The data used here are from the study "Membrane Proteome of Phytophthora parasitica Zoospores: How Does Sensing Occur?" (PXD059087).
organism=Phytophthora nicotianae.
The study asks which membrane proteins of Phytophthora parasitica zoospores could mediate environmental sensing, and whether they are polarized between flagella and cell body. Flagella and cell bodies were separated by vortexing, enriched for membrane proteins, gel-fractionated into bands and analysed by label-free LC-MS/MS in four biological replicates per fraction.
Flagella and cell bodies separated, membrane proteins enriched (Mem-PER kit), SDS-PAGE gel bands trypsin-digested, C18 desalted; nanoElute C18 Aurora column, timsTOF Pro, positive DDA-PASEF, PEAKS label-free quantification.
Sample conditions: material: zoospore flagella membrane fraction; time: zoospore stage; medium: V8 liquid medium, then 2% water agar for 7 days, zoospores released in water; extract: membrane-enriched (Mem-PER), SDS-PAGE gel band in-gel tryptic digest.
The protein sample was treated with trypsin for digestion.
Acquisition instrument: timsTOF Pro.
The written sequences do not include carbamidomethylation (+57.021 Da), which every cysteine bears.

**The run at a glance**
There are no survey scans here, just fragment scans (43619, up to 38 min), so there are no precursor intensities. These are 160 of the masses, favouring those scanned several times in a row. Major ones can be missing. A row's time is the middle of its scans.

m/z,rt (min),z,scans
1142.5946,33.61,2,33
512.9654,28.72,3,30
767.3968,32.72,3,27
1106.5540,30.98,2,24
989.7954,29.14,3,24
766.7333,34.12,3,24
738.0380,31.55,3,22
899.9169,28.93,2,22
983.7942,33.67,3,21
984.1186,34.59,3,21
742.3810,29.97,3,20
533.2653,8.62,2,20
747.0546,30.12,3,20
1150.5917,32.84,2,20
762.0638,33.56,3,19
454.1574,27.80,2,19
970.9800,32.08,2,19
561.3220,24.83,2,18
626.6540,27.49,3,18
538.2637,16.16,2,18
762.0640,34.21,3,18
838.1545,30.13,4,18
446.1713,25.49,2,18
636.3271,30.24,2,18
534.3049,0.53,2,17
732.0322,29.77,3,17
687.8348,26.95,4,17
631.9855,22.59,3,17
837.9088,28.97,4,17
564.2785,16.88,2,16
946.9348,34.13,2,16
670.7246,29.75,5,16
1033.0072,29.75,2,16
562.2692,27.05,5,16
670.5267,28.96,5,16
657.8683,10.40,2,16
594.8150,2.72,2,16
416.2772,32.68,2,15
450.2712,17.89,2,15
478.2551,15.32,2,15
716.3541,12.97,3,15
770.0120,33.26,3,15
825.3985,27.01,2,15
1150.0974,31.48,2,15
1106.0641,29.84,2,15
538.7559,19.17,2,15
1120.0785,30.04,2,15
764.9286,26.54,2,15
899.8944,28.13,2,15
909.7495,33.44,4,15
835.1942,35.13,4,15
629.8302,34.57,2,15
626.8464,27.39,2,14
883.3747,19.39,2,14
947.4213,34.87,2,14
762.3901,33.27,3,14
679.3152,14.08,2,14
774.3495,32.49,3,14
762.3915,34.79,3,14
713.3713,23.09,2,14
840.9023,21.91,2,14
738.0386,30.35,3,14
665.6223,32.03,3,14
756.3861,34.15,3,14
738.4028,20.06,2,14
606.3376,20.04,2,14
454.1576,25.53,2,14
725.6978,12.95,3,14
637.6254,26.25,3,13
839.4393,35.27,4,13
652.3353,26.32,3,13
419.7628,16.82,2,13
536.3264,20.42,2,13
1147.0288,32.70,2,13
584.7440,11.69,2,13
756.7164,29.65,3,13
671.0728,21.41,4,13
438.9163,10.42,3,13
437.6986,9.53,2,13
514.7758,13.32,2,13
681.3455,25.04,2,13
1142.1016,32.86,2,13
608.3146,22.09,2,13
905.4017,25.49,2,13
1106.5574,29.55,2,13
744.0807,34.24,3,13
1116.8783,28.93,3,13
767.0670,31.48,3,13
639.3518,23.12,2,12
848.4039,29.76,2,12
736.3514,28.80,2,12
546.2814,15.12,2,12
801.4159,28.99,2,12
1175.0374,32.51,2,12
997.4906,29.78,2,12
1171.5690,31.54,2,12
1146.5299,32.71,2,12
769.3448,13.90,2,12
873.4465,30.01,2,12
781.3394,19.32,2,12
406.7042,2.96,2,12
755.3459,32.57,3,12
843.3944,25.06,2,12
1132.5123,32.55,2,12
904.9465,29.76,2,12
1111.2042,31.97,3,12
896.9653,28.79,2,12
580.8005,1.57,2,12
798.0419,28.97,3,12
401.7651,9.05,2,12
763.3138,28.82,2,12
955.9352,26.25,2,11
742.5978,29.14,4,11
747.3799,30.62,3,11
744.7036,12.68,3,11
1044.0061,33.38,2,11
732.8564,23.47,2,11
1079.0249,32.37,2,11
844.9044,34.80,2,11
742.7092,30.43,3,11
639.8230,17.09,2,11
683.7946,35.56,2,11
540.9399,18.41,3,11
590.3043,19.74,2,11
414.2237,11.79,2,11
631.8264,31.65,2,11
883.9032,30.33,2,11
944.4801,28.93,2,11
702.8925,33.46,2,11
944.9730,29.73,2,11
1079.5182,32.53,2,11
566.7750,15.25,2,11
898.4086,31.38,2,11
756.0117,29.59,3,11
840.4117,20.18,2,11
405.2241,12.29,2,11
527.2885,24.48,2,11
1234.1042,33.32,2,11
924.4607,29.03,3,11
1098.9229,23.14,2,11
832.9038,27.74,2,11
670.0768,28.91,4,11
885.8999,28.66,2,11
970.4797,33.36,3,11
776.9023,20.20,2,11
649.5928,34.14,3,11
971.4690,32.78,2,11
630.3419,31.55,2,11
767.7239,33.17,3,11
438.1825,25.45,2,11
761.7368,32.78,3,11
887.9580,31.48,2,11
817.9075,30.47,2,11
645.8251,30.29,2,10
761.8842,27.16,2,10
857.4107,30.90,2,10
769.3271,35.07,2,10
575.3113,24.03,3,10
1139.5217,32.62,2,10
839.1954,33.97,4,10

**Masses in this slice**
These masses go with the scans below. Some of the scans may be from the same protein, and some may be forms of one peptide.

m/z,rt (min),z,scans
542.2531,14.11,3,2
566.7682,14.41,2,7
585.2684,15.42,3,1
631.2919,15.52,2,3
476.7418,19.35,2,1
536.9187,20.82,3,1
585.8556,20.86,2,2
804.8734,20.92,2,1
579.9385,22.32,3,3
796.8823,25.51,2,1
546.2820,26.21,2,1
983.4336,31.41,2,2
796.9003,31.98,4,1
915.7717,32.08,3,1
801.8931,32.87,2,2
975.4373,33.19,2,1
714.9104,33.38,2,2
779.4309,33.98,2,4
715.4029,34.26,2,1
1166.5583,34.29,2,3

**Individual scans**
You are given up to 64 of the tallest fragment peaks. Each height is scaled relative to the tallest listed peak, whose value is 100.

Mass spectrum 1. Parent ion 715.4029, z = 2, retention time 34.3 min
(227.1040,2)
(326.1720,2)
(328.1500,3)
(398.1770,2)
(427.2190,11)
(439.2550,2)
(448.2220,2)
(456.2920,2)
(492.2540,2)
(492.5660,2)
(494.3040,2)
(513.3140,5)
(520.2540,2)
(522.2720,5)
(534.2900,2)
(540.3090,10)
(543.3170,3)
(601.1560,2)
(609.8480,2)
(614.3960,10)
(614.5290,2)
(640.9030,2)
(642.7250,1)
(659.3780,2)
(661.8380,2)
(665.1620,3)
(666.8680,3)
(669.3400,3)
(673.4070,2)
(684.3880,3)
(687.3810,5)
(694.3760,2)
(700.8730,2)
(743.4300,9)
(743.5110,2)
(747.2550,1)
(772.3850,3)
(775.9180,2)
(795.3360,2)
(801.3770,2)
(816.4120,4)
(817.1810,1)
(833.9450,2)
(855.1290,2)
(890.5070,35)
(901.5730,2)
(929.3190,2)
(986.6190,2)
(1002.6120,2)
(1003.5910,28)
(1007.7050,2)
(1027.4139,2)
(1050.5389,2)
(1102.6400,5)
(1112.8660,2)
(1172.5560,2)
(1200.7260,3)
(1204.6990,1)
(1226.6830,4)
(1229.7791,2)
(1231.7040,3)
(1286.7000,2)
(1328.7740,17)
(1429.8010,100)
Matched peaks: y6 = 614.3960, y7 = 743.4300, y8 = 890.5070, y9 = 1003.5910, y10 = 1102.6400, y11 = 1231.7040, y12 = 1328.7740, b3 = 328.1500, b4 = 427.2190, b5 = 540.3090, b6 = 687.3810, b7 = 816.4120, b11 = 1226.6830, y10-17(2+) = 543.3170, a6 = 659.3780, prec = 1429.8010, int PEV = 326.1720
Candidate peptides:
1. TPEVLFQ[Deamidated]PSLIGK (near certain, 99%)

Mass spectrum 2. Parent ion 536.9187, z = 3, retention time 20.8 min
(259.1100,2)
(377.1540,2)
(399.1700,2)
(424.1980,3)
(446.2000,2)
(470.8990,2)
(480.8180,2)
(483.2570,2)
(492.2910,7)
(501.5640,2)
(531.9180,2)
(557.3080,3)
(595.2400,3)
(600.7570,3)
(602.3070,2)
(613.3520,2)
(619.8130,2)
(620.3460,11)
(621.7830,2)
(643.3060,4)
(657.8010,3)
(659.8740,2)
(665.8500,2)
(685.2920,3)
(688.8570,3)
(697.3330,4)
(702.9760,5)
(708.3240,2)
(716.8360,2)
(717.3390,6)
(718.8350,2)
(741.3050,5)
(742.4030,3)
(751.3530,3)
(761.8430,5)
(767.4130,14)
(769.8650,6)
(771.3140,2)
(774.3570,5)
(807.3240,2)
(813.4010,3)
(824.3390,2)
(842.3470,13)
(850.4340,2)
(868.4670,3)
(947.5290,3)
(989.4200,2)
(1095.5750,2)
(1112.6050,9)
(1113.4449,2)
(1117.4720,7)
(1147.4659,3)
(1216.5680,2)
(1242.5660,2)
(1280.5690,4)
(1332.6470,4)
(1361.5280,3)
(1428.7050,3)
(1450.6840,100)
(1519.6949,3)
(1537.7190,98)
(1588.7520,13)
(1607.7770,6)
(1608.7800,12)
Matched peaks: y4 = 492.2910, y5 = 620.3460, y6 = 767.4130, y7 = 868.4670, y10 = 1280.5690, y11(2+) = 697.3330, y12 = 1450.6840, y13 = 1537.7190, b7 = 741.3050, b8 = 842.3470, b9 = 989.4200, b10 = 1117.4720, y7-18 = 850.4340, y12-18(2+) = 716.8360, y12-17(2+) = 717.3390, y13-18 = 1519.6949, b8-18 = 824.3390, b11-18(2+) = 600.7570, b12-17(2+) = 657.8010
Candidate peptides:
1. ASGIHDCTFQTIMK (very likely, 90%)

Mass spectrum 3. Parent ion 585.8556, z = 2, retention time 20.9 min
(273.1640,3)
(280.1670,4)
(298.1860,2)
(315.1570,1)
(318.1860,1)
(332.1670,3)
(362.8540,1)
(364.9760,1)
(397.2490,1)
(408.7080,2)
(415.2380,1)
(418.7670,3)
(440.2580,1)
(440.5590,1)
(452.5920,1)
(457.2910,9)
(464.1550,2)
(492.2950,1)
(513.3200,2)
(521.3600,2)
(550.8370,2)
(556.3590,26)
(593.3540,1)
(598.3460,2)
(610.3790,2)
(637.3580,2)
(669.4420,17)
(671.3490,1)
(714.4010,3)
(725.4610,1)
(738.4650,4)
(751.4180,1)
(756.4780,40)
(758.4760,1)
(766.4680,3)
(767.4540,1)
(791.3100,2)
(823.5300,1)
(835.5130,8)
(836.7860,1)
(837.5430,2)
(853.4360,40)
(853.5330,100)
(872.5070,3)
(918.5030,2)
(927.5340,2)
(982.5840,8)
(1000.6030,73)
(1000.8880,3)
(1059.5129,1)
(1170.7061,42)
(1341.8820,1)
Matched peaks: y4 = 457.2910, y5 = 556.3590, y6 = 669.4420, y7 = 756.4780, y8 = 853.5330, y9 = 1000.6030, b3 = 318.1860, b4 = 415.2380, b9 = 927.5340, y4-17 = 440.2580, y7-18 = 738.4650, y8-18 = 835.5130, y9-18 = 982.5840, y9-17(2+) = 492.2950, prec = 1170.7061, int PSIV = 397.2490
Candidate peptides:
1. AVFPSIVGRPK (near certain, 99%)

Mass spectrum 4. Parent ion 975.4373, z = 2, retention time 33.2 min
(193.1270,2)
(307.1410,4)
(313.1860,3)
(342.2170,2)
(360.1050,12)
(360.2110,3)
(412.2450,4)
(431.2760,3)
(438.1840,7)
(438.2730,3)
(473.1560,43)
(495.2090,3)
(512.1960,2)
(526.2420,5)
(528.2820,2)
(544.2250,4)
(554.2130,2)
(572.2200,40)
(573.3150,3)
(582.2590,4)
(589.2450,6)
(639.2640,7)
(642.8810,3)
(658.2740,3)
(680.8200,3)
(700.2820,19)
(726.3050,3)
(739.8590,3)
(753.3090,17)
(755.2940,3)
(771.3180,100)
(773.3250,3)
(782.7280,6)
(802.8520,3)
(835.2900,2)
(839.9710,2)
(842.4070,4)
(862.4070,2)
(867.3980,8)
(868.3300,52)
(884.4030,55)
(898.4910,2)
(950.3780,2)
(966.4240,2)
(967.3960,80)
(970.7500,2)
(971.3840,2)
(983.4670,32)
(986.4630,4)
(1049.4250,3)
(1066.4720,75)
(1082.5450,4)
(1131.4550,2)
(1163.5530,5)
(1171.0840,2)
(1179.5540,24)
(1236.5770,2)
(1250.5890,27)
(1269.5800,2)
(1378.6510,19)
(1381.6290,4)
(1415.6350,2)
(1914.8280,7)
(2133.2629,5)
Matched peaks: y2 = 307.1410, y3 = 438.1840, y4 = 495.2090, y6 = 639.2640, y7 = 753.3090, y8 = 868.3300, y9 = 967.3960, y10 = 1066.4720, y11 = 1179.5540, y12 = 1250.5890, y13 = 1378.6510, b4 = 473.1560, b5 = 572.2200, b6 = 700.2820, b7 = 771.3180, b8 = 884.4030, b9 = 983.4670, b10 = 1082.5450, y9-17 = 950.3780, y10-17 = 1049.4250, y13-18(2+) = 680.8200, b5-18 = 554.2130, a5 = 544.2250, prec-18(2+) = 966.4240, int QAL = 313.1860, int DED = 360.1050
Candidate peptides:
1. [Acetyl]-ADEDVQALVVDNGSGMCK (near certain, 99%)

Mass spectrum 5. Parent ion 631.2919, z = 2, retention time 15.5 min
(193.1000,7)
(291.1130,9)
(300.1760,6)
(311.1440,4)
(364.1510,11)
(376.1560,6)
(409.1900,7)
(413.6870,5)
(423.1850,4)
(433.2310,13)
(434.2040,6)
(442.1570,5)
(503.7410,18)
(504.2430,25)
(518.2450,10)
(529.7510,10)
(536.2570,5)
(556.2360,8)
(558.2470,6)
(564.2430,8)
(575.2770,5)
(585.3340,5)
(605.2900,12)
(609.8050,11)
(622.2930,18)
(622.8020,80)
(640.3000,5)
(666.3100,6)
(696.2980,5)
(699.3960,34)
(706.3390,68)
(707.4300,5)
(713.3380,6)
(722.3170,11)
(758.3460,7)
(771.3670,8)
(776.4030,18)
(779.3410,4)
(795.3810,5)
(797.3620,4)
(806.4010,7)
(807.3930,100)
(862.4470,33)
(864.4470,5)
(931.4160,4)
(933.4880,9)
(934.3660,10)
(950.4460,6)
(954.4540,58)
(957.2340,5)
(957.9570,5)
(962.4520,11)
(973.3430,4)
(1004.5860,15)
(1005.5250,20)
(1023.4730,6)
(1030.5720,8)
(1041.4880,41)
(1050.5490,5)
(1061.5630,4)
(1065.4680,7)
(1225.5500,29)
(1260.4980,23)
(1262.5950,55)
Matched peaks: y4 = 504.2430, y5 = 605.2900, y6 = 706.3390, y7 = 807.3930, y8 = 954.4540, y9 = 1041.4880, b5 = 556.2360, b7 = 758.3460, y9-18 = 1023.4730, a2 = 193.1000, prec-18(2+) = 622.2930
Candidate peptides:
1. GYSFTTTAERE (near certain, 99%)

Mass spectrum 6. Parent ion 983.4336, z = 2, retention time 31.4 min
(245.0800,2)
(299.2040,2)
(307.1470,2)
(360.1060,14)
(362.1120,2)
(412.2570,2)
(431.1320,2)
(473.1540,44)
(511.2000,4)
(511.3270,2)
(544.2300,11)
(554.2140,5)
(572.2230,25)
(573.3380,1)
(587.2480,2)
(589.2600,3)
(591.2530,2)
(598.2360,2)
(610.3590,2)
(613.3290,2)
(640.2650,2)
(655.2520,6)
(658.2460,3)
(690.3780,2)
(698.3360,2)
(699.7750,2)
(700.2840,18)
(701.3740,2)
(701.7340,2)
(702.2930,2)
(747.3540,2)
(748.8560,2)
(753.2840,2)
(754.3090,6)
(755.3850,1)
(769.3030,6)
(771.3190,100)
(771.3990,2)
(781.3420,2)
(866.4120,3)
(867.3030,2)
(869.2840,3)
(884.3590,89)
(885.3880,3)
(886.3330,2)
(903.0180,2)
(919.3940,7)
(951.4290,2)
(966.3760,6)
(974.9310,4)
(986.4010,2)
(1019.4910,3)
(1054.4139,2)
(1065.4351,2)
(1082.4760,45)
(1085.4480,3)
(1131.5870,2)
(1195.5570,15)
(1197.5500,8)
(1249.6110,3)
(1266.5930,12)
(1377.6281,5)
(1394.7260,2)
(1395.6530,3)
Relative to scan 4, the neutral mass is about 15.99 Da heavier. The peaks in common include that scan's b4, b5, b6, b7 and y2. Moved by the same mass: that scan's y4 to 511.2000, y6 to 655.2520, y7 to 769.3030, y10 to 1082.4760, y11 to 1195.5570.
Matched peaks: y2 = 307.1470, y4 = 511.2000, y5 = 598.2360, y6 = 655.2520, y7 = 769.3030, y10 = 1082.4760, y11 = 1195.5570, y12 = 1266.5930, y14(2+) = 747.3540, b4 = 473.1540, b5 = 572.2230, b6 = 700.2840, b7 = 771.3190, b11 = 1197.5500, y8-17 = 867.3030, y9-64 = 919.3940, y9-17 = 966.3760, y10-17 = 1065.4351, y11-18(2+) = 589.2600, y13-17 = 1377.6281, b5-18 = 554.2140, a5 = 544.2300, prec-17(2+) = 974.9310, int DE = 245.0800, int DED = 360.1060, int VQAL = 412.2570
Candidate peptides:
1. [Acetyl]-ADEDVQALVVDNGSGM[Oxidation]CK (near certain, 99%)

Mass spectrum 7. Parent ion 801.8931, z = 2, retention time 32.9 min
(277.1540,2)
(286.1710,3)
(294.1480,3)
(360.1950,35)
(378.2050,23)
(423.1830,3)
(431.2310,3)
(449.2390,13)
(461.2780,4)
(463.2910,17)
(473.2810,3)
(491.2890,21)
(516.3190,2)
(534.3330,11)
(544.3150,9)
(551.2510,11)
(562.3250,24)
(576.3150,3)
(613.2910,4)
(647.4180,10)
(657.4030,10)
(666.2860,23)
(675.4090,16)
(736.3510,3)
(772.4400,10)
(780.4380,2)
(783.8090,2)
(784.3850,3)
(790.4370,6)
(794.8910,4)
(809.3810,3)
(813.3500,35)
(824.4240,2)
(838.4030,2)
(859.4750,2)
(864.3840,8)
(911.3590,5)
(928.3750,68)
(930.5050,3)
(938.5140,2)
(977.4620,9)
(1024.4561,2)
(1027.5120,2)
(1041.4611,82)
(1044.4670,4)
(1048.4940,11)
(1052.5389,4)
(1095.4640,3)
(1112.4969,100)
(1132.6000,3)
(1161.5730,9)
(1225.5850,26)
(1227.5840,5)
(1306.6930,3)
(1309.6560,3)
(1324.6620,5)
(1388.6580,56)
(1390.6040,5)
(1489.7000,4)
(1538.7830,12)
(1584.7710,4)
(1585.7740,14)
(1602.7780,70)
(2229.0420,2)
Matched peaks: y2 = 294.1480, y4 = 551.2510, y5 = 666.2860, y6 = 813.3500, y7 = 928.3750, y8 = 1041.4611, y9 = 1112.4969, y10 = 1225.5850, y10(2+) = 613.2910, y11 = 1388.6580, y12 = 1489.7000, b3 = 378.2050, b4 = 491.2890, b5 = 562.3250, b6 = 675.4090, b7 = 790.4370, b9 = 1052.5389, b11 = 1309.6560, y7-64 = 864.3840, y7-17 = 911.3590, y8-64 = 977.4620, y9-64 = 1048.4940, y9-17 = 1095.4640, y12-18(2+) = 736.3510, b3-18 = 360.1950, b4-18 = 473.2810, b5-18 = 544.3150, b6-18 = 657.4030, b7-18 = 772.4400, a4 = 463.2910, a5 = 534.3330, a6 = 647.4180, prec = 1602.7780, int YI = 277.1540, int TYIA = 449.2390, int YIAL = 461.2780
Candidate peptides:
1. LTYIALDFDQEM[Oxidation]K (near certain, 99%)

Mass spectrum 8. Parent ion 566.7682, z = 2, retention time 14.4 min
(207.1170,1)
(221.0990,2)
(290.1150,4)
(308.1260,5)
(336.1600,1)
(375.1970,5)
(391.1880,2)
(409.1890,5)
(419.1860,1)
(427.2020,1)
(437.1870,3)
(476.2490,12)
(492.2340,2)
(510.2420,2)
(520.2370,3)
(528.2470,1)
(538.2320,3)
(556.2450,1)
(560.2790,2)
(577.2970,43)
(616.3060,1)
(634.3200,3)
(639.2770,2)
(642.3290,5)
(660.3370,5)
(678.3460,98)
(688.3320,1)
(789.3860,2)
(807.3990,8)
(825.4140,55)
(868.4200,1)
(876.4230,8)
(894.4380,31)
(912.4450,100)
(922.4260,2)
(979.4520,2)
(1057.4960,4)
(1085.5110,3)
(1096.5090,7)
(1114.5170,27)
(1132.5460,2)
Compared with scan 5, the neutral mass is about 129.05 Da lighter. The peaks in common include that scan's b5. Moved by the same mass: scan 5's y4 to 375.1970 (y3 here), y5 to 476.2490 (y4 here), y6 to 577.2970 (y5 here), y7 to 678.3460 (y6 here), y8 to 825.4140 (y7 here).
Matched peaks: y3 = 375.1970, y4 = 476.2490, y5 = 577.2970, y6 = 678.3460, y7 = 825.4140, y8 = 912.4450, b3 = 308.1260, b5 = 556.2450, y6-18 = 660.3370, y7-18 = 807.3990, y8-18 = 894.4380, y9-18 = 1057.4960, b3-18 = 290.1150, b4-18 = 437.1870, b5-18 = 538.2320, b6-18 = 639.2770, a5 = 528.2470, int SFT = 336.1600
Candidate peptides:
1. GYSFTTTAER (near certain, 99%)

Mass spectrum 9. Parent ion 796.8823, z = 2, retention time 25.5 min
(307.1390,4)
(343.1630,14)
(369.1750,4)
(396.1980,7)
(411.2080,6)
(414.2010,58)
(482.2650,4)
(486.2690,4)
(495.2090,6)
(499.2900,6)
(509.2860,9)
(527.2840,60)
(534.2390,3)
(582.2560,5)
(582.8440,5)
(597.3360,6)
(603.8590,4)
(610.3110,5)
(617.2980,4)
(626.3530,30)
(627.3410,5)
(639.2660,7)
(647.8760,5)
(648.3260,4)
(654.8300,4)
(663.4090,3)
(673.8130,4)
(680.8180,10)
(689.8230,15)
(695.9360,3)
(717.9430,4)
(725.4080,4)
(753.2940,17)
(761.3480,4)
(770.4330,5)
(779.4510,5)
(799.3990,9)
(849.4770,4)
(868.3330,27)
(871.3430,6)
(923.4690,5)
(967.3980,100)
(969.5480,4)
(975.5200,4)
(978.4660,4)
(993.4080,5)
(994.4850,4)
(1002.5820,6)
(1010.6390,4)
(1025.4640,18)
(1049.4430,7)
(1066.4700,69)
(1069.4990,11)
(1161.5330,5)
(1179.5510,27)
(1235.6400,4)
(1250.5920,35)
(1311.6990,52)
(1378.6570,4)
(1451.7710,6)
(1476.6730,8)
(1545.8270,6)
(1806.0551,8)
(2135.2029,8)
Relative to scan 4, the neutral mass is about 357.11 Da lighter. Recurring here: that scan's y6, y7, y8, y9, y10, y11, y12 and y13. Moved by the same mass: that scan's b6 to 343.1630 (b3 here), b7 to 414.2010 (b4 here), b8 to 527.2840 (b5 here), b9 to 626.3530 (b6 here).
Matched peaks: y2 = 307.1390, y4 = 495.2090, y6 = 639.2660, y7 = 753.2940, y8 = 868.3330, y9 = 967.3980, y10 = 1066.4700, y11 = 1179.5510, y12 = 1250.5920, y13 = 1378.6570, y13(2+) = 689.8230, b3 = 343.1630, b4 = 414.2010, b5 = 527.2840, b6 = 626.3530, y10-17 = 1049.4430, y11-18 = 1161.5330, y13-18(2+) = 680.8180, b10-17 = 994.4850, a5 = 499.2900
Candidate peptides:
1. DVQALVVDNGSGMCK (near certain, 99%)

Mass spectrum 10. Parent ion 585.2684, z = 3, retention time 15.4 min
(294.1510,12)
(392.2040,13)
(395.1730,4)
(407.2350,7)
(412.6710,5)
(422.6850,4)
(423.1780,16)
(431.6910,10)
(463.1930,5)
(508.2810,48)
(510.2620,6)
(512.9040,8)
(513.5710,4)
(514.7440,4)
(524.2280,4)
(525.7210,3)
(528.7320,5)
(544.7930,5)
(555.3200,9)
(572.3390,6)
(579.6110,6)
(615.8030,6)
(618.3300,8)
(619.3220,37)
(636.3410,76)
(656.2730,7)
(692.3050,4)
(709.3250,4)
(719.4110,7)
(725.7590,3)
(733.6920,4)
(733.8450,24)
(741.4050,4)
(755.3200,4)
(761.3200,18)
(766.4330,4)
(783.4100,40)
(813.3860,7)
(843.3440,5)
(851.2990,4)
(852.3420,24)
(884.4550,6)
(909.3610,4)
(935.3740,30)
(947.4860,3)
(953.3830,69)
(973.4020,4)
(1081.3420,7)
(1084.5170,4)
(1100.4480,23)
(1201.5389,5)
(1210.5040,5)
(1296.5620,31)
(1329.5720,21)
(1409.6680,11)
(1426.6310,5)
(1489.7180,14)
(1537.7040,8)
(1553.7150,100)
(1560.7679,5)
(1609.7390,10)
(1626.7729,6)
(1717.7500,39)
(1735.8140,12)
Matched peaks: y2 = 294.1510, y3 = 407.2350, y4 = 508.2810, y5 = 636.3410, y6 = 783.4100, y6(2+) = 392.2040, y7 = 884.4550, y10 = 1296.5620, y11 = 1409.6680, y12(2+) = 733.8450, y13 = 1553.7150, y5-64 = 572.3390, y5-18 = 618.3300, y5-17 = 619.3220, y6-64 = 719.4110, y13-64 = 1489.7180, b7-18 = 692.3050, b8-18 = 852.3420, b9-18 = 953.3830, b10-18 = 1100.4480, b12-18 = 1329.5720
Candidate peptides:
1. EASGIHDCTFQTIM[Oxidation]K (near certain, 99%)

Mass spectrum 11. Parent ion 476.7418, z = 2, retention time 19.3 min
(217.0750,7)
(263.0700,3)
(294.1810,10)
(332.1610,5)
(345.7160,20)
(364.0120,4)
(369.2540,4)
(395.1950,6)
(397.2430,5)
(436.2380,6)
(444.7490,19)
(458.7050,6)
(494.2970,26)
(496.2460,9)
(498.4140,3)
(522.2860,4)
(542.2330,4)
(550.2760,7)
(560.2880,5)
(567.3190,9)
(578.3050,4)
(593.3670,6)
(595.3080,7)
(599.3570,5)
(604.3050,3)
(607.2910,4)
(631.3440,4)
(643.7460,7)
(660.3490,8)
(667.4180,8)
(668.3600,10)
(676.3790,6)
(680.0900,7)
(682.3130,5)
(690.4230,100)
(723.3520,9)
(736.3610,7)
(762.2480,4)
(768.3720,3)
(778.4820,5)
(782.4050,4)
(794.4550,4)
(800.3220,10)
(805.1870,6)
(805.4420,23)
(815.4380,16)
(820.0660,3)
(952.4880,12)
Matched peaks: y2 = 294.1810, y4 = 494.2970, y5 = 593.3670, y6 = 690.4230, y6(2+) = 345.7160, y7 = 805.4420, b2 = 263.0700, b4-64 = 395.1950, b5-18 = 542.2330, b6-64 = 595.3080, prec-64(2+) = 444.7490, prec = 952.4880, int PVTV = 397.2430
Candidate peptides:
1. M[Oxidation]DPVTVFK (near certain, 98%)

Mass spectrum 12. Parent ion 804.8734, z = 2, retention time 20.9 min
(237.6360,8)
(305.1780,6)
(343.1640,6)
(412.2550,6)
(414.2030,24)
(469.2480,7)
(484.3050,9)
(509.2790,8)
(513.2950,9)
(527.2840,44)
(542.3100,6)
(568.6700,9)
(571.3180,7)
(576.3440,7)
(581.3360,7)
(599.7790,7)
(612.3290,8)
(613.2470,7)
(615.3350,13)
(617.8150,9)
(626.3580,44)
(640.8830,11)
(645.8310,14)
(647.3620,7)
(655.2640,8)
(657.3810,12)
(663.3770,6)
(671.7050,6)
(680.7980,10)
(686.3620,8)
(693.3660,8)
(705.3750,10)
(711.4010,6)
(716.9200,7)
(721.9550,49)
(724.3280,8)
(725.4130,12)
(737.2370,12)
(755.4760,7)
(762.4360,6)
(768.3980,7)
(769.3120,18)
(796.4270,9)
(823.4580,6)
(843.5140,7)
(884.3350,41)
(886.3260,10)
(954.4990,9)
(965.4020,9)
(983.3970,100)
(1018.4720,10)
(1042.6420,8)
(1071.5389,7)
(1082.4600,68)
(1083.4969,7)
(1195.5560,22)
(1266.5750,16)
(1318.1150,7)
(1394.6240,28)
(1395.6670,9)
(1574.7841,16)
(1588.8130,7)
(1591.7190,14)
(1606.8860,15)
Compared with scan 9, the neutral mass is about 15.98 Da heavier. Shared peaks include scan 9's b3, b4, b5 and b6. Moved by the same mass: scan 9's y6 to 655.2640, y8 to 884.3350, y9 to 983.3970, y10 to 1082.4600, y11 to 1195.5560.
Matched peaks: y6 = 655.2640, y7 = 769.3120, y8 = 884.3350, y9 = 983.3970, y10 = 1082.4600, y11 = 1195.5560, y12 = 1266.5750, y13 = 1394.6240, b3 = 343.1640, b4 = 414.2030, b5 = 527.2840, b6 = 626.3580, b7 = 725.4130, b9 = 954.4990, y9-18 = 965.4020, y10-64 = 1018.4720, b5-18 = 509.2790
Candidate peptides:
1. DVQALVVDNGSGM[Oxidation]CK (near certain, 99%)

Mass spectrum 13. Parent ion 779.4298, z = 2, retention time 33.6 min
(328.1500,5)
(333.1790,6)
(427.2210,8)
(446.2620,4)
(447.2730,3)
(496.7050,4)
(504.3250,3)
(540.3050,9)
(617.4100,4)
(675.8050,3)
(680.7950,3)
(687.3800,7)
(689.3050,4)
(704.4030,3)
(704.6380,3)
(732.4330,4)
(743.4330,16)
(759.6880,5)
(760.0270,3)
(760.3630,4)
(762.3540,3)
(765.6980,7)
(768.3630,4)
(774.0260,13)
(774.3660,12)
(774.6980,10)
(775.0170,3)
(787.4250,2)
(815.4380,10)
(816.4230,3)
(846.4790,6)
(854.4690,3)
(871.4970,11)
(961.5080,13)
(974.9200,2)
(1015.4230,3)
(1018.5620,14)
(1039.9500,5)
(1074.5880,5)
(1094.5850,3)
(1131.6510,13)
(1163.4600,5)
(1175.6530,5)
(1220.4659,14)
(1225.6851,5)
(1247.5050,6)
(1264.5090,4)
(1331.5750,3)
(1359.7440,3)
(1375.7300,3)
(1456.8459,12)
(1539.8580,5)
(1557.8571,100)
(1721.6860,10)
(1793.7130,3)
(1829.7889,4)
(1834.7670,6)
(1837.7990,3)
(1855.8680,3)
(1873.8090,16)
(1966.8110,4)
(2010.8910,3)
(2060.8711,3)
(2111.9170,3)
Against scan 1, this peptide measures about 128.05 Da heavier. Recurring here: that scan's b3, b4, b5 and b6. Moved by the same mass: that scan's y7 to 871.4970 (y8 here), y8 to 1018.5620 (y9 here), y9 to 1131.6510 (y10 here), y11 to 1359.7440 (y12 here).
Matched peaks: y3 = 333.1790, y4 = 446.2620, y7 = 743.4330, y8 = 871.4970, y9 = 1018.5620, y10 = 1131.6510, y12 = 1359.7440, b3 = 328.1500, b4 = 427.2210, b5 = 540.3050, b6 = 687.3800, b7 = 815.4380, b11 = 1225.6851, y8-17 = 854.4690, b10-18 = 1094.5850, prec = 1557.8571
Candidate peptides:
1. TPEVLFQPSLIGKE (near certain, 99%)

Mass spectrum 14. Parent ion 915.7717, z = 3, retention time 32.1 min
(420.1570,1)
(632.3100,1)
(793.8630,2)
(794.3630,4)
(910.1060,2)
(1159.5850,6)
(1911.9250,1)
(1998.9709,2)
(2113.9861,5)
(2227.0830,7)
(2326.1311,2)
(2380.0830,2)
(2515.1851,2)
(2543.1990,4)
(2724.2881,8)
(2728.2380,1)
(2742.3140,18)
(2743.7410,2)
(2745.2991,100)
Matched peaks: y10 = 1159.5850, y18 = 1911.9250, y19 = 1998.9709, y20 = 2113.9861, y21 = 2227.0830, y22 = 2326.1311, y24 = 2543.1990, b4 = 420.1570, b6 = 632.3100, b16(2+) = 793.8630, b23 = 2380.0830, prec = 2745.2991
Candidate peptides:
1. TTGCVLDSGDGVSHTVPIYEGYALPH (very likely, 90%)

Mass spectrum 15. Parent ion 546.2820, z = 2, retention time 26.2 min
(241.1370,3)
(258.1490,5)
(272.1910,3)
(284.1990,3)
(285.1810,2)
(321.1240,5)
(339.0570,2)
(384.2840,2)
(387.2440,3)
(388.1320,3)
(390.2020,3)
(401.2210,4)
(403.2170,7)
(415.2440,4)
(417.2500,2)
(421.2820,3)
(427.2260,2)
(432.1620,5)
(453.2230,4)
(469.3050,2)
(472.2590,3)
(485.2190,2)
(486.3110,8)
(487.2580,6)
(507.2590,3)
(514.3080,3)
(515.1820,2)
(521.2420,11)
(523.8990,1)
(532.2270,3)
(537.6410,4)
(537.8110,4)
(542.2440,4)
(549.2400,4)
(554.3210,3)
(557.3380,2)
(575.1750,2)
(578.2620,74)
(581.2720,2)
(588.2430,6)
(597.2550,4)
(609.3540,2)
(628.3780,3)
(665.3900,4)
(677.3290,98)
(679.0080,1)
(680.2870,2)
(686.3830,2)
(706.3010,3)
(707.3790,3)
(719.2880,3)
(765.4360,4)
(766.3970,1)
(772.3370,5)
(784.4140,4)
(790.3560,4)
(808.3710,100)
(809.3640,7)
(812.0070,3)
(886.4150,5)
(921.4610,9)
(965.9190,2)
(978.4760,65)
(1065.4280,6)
Matched peaks: y3 = 390.2020, y4 = 521.2420, y5 = 578.2620, y6 = 677.3290, y7 = 808.3710, y8 = 921.4610, y9 = 978.4760, b3 = 284.1990, b4 = 415.2440, b5 = 514.3080, y2-17 = 258.1490, y7-18 = 790.3560, a4 = 387.2440, a5 = 486.3110, int GIMV = 401.2210
Candidate peptides:
1. LGIMVGMDQK (near certain, 99%)

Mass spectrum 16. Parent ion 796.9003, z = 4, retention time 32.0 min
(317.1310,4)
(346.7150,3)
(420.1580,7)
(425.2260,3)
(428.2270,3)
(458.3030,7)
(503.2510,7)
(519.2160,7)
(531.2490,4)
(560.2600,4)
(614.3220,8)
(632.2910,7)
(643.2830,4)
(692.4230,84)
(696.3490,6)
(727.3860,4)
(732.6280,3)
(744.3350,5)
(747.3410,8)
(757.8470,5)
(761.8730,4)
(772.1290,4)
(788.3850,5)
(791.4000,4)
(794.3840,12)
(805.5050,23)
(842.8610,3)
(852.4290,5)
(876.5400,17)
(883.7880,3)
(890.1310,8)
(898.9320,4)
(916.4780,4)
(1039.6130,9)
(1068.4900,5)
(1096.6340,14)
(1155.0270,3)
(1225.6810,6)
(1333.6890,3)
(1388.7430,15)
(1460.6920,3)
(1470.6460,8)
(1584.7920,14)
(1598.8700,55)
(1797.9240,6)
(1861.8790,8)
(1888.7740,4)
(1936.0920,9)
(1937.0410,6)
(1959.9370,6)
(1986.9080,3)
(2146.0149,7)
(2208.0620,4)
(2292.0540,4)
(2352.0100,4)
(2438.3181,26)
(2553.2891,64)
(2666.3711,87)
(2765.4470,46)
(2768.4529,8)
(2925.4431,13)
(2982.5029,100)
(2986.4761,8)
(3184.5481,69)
Against scan 14, this peptide measures about 439.28 Da heavier. Recurring here: that scan's b4. Shifted by that mass: that scan's y10 to 1598.8700 (y14 here), y20 to 2553.2891 (y24 here), y21 to 2666.3711 (y25 here), y22 to 2765.4470 (y26 here), y24 to 2982.5029 (y28 here).
Matched peaks: y4 = 458.3030, y6 = 692.4230, y6(2+) = 346.7150, y7 = 805.5050, y8 = 876.5400, y9 = 1039.6130, y10 = 1096.6340, y11 = 1225.6810, y12 = 1388.7430, y14 = 1598.8700, y24 = 2553.2891, y25 = 2666.3711, y25(2+) = 1333.6890, y26 = 2765.4470, y27 = 2925.4431, y28 = 2982.5029, b4 = 420.1580, b7 = 747.3410, b15(2+) = 744.3350, b18(2+) = 898.9320, b19 = 1959.9370, b21 = 2146.0149, b22(2+) = 1155.0270, int GCV = 317.1310, int PIYE = 503.2510
Candidate peptides:
1. TTGCVLDSGDGVSHTVPIYEGYALPHAIVR (near certain, 99%)

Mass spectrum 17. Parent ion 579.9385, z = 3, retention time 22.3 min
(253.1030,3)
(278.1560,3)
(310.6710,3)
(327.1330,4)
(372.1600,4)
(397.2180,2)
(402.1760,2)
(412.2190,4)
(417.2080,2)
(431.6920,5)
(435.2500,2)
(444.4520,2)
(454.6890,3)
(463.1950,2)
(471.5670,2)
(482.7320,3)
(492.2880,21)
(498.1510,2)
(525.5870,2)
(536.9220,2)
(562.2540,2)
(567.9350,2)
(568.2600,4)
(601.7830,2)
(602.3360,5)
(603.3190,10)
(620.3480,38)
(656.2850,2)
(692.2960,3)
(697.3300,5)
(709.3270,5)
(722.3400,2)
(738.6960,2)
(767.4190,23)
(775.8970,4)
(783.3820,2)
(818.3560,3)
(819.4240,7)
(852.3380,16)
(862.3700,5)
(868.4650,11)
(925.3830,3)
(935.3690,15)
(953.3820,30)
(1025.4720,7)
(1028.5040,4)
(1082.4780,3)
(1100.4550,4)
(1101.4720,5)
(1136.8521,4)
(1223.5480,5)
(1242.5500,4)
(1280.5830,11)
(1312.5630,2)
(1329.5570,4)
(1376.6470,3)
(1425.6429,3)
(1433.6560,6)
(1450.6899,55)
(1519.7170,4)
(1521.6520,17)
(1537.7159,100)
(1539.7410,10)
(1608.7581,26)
Against scan 10, this peptide measures about 15.99 Da lighter. Moved by the same mass: that scan's y2 to 278.1560, y4 to 492.2880, y5 to 620.3480, y6 to 767.4190, y7 to 868.4650.
Matched peaks: y2 = 278.1560, y4 = 492.2880, y5 = 620.3480, y6 = 767.4190, y7 = 868.4650, y8 = 1028.5040, y10 = 1280.5830, y11(2+) = 697.3300, y12 = 1450.6899, y13 = 1537.7159, y14 = 1608.7581, y14(3+) = 536.9220, y5-18 = 602.3360, y5-17 = 603.3190, y11-17 = 1376.6470, y12-17 = 1433.6560, y13-18 = 1519.7170, b4-18 = 327.1330, b7-18 = 692.2960, b8-18 = 852.3380, b9-18 = 953.3820, b10-18 = 1100.4550, b12-18 = 1329.5570
Candidate peptides:
1. EASGIHDCTFQTIMK (near certain, 99%)

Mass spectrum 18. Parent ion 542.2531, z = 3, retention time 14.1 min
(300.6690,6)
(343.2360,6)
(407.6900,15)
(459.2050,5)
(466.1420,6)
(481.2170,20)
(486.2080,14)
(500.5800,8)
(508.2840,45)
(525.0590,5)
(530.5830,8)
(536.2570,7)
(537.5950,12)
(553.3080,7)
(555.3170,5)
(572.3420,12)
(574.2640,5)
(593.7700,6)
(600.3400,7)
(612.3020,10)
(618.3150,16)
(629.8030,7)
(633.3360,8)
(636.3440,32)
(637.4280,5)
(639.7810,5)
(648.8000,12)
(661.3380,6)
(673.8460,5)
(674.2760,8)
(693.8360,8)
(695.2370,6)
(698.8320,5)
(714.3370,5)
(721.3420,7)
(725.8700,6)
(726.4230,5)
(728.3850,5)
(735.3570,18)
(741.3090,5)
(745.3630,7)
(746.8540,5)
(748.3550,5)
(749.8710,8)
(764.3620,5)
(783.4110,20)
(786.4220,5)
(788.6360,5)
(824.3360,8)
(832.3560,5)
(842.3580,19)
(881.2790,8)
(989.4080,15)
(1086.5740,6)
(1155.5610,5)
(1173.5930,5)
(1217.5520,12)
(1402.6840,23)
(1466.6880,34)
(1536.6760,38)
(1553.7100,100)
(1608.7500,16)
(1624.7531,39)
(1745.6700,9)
Against scan 2, this peptide measures about 16.00 Da heavier. Shared peaks include that scan's b7, b8 and b9. Moved by the same mass: that scan's y4 to 508.2840, y5 to 636.3440, y6 to 783.4110, y12 to 1466.6880, y13 to 1553.7100.
Matched peaks: y4 = 508.2840, y5 = 636.3440, y6 = 783.4110, y10(2+) = 648.8000, y12 = 1466.6880, y13 = 1553.7100, b7 = 741.3090, b8 = 842.3580, b9 = 989.4080, y3-64 = 343.2360, y5-64 = 572.3420, y10-18(2+) = 639.7810, y12-64 = 1402.6840, y13-17 = 1536.6760, b8-18 = 824.3360, b9-18(2+) = 486.2080, prec-18(3+) = 536.2570, prec = 1624.7531
Candidate peptides:
1. ASGIHDCTFQTIM[Oxidation]K (near certain, 99%)

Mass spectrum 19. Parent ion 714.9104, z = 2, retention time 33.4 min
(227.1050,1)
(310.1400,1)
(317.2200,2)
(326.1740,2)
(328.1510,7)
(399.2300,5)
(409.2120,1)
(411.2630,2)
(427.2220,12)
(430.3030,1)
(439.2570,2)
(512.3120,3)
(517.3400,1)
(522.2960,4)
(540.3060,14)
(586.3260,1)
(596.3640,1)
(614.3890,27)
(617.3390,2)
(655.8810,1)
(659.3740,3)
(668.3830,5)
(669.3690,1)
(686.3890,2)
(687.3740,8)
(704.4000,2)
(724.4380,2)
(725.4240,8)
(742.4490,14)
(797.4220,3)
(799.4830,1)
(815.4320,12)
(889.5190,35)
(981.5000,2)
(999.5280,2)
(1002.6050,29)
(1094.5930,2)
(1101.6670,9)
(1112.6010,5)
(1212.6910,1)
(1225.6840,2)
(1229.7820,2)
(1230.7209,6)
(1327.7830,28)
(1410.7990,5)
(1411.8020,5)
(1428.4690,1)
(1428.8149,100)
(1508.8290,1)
Relative to scan 1, the neutral mass is about 0.99 Da lighter. Recurring here: scan 1's b3, b4, b5, b6 and y6. Shifted by that mass: scan 1's b7 to 815.4320, b11 to 1225.6840, y7 to 742.4490, y8 to 889.5190, y9 to 1002.6050.
Matched peaks: y3 = 317.2200, y4 = 430.3030, y5 = 517.3400, y6 = 614.3890, y7 = 742.4490, y8 = 889.5190, y9 = 1002.6050, y10 = 1101.6670, y11 = 1230.7209, y12 = 1327.7830, b3 = 328.1510, b4 = 427.2220, b5 = 540.3060, b6 = 687.3740, b7 = 815.4320, b9 = 999.5280, b10 = 1112.6010, b11 = 1225.6840, y7-18 = 724.4380, y7-17 = 725.4240, y11-18 = 1212.6910, y12-17(2+) = 655.8810, b3-18 = 310.1400, b4-18 = 409.2120, b5-18 = 522.2960, b6-18 = 669.3690, b7-18 = 797.4220, b9-18 = 981.5000, b10-18 = 1094.5930, a5 = 512.3120, prec = 1428.8149, int PE = 227.1050, int PEV = 326.1740, int PSLI = 411.2630, int PEVL = 439.2570, int PEVLF = 586.3260
Candidate peptides:
1. TPEVLFQPSLIGK (near certain, 99%)

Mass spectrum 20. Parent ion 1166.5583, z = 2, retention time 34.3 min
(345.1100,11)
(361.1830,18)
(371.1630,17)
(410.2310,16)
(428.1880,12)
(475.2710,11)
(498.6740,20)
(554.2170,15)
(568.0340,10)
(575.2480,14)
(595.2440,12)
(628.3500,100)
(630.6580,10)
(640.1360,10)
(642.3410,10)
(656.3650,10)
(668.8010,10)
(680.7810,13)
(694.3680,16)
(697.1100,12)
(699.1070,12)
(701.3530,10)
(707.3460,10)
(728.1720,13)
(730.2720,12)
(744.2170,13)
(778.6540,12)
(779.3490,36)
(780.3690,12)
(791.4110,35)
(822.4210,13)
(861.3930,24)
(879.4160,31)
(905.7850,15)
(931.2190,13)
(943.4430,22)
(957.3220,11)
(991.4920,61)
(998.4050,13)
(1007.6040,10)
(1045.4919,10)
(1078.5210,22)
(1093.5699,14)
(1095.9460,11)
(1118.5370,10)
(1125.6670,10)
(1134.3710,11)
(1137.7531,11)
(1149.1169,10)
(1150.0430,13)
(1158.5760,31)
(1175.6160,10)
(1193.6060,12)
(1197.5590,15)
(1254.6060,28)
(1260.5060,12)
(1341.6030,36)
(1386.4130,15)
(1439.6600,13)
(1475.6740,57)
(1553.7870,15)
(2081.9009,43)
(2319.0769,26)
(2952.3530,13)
Matched peaks: y3 = 361.1830, y6 = 628.3500, y7 = 791.4110, y11 = 1197.5590, y13 = 1341.6030, y15 = 1553.7870, b6 = 779.3490, b8 = 991.4920, b9 = 1078.5210, b7-17 = 861.3930, b10-17 = 1118.5370
Candidate peptides:
1. DLYCNIVLSGGTTM[Oxidation]YPGIGER (very likely, 90%)

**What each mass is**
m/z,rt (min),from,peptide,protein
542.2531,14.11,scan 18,ASGIHDCTFQTIM[Oxidation]K,Actin-1 (W2IIE4)
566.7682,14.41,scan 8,GYSFTTTAER,Actin-1 (W2IIE4)
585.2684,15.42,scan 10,EASGIHDCTFQTIM[Oxidation]K,Actin-1 (W2IIE4)
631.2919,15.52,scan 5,GYSFTTTAERE,Actin-1 (W2IIE4)
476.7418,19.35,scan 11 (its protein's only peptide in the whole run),M[Oxidation]DPVTVFK,Zinc (Zn2)-Iron (Fe2) Permease (ZIP) Family (A0A0W8CVD6) (rests on one peptide)
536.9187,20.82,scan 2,ASGIHDCTFQTIMK,Actin-1 (W2IIE4)
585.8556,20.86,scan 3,AVFPSIVGRPK,Actin-1 (W2IIE4)
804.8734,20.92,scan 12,DVQALVVDNGSGM[Oxidation]CK,Actin-1 (W2IIE4)
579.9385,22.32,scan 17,EASGIHDCTFQTIMK,Actin-1 (W2IIE4)
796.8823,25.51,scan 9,DVQALVVDNGSGMCK,Actin-1 (W2IIE4)
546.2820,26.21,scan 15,LGIMVGMDQK,Actin-1 (W2IIE4)
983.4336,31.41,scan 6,[Acetyl]-ADEDVQALVVDNGSGM[Oxidation]CK,Actin-1 (W2IIE4)
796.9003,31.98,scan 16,TTGCVLDSGDGVSHTVPIYEGYALPHAIVR,Actin-1 (W2IIE4)
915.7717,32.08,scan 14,TTGCVLDSGDGVSHTVPIYEGYALPH,Actin-1 (W2IIE4)
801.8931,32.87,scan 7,LTYIALDFDQEM[Oxidation]K,Actin-1 (W2IIE4)
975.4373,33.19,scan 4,[Acetyl]-ADEDVQALVVDNGSGMCK,Actin-1 (W2IIE4)
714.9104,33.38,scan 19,TPEVLFQPSLIGK,Actin-1 (W2IIE4)
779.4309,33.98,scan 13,TPEVLFQPSLIGKE,Actin-1 (W2IIE4)
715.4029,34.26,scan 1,TPEVLFQ[Deamidated]PSLIGK,Actin-1 (W2IIE4)
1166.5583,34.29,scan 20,DLYCNIVLSGGTTM[Oxidation]YPGIGER,Actin-1 (W2IIE4)

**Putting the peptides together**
- Scans 1, 2, 3, 4, 5, 6, 7, 8, 9, 10, 12, 13, 14, 15, 16, 17, 18, 19 and 20: 14 peptides of Actin-1 (L914_14321, W2IIE4). These scans cover residues 2-19, 30-40, 42-51, 149-178, 198-208, 217-229, 258-285 and 293-313 of its 376 residues.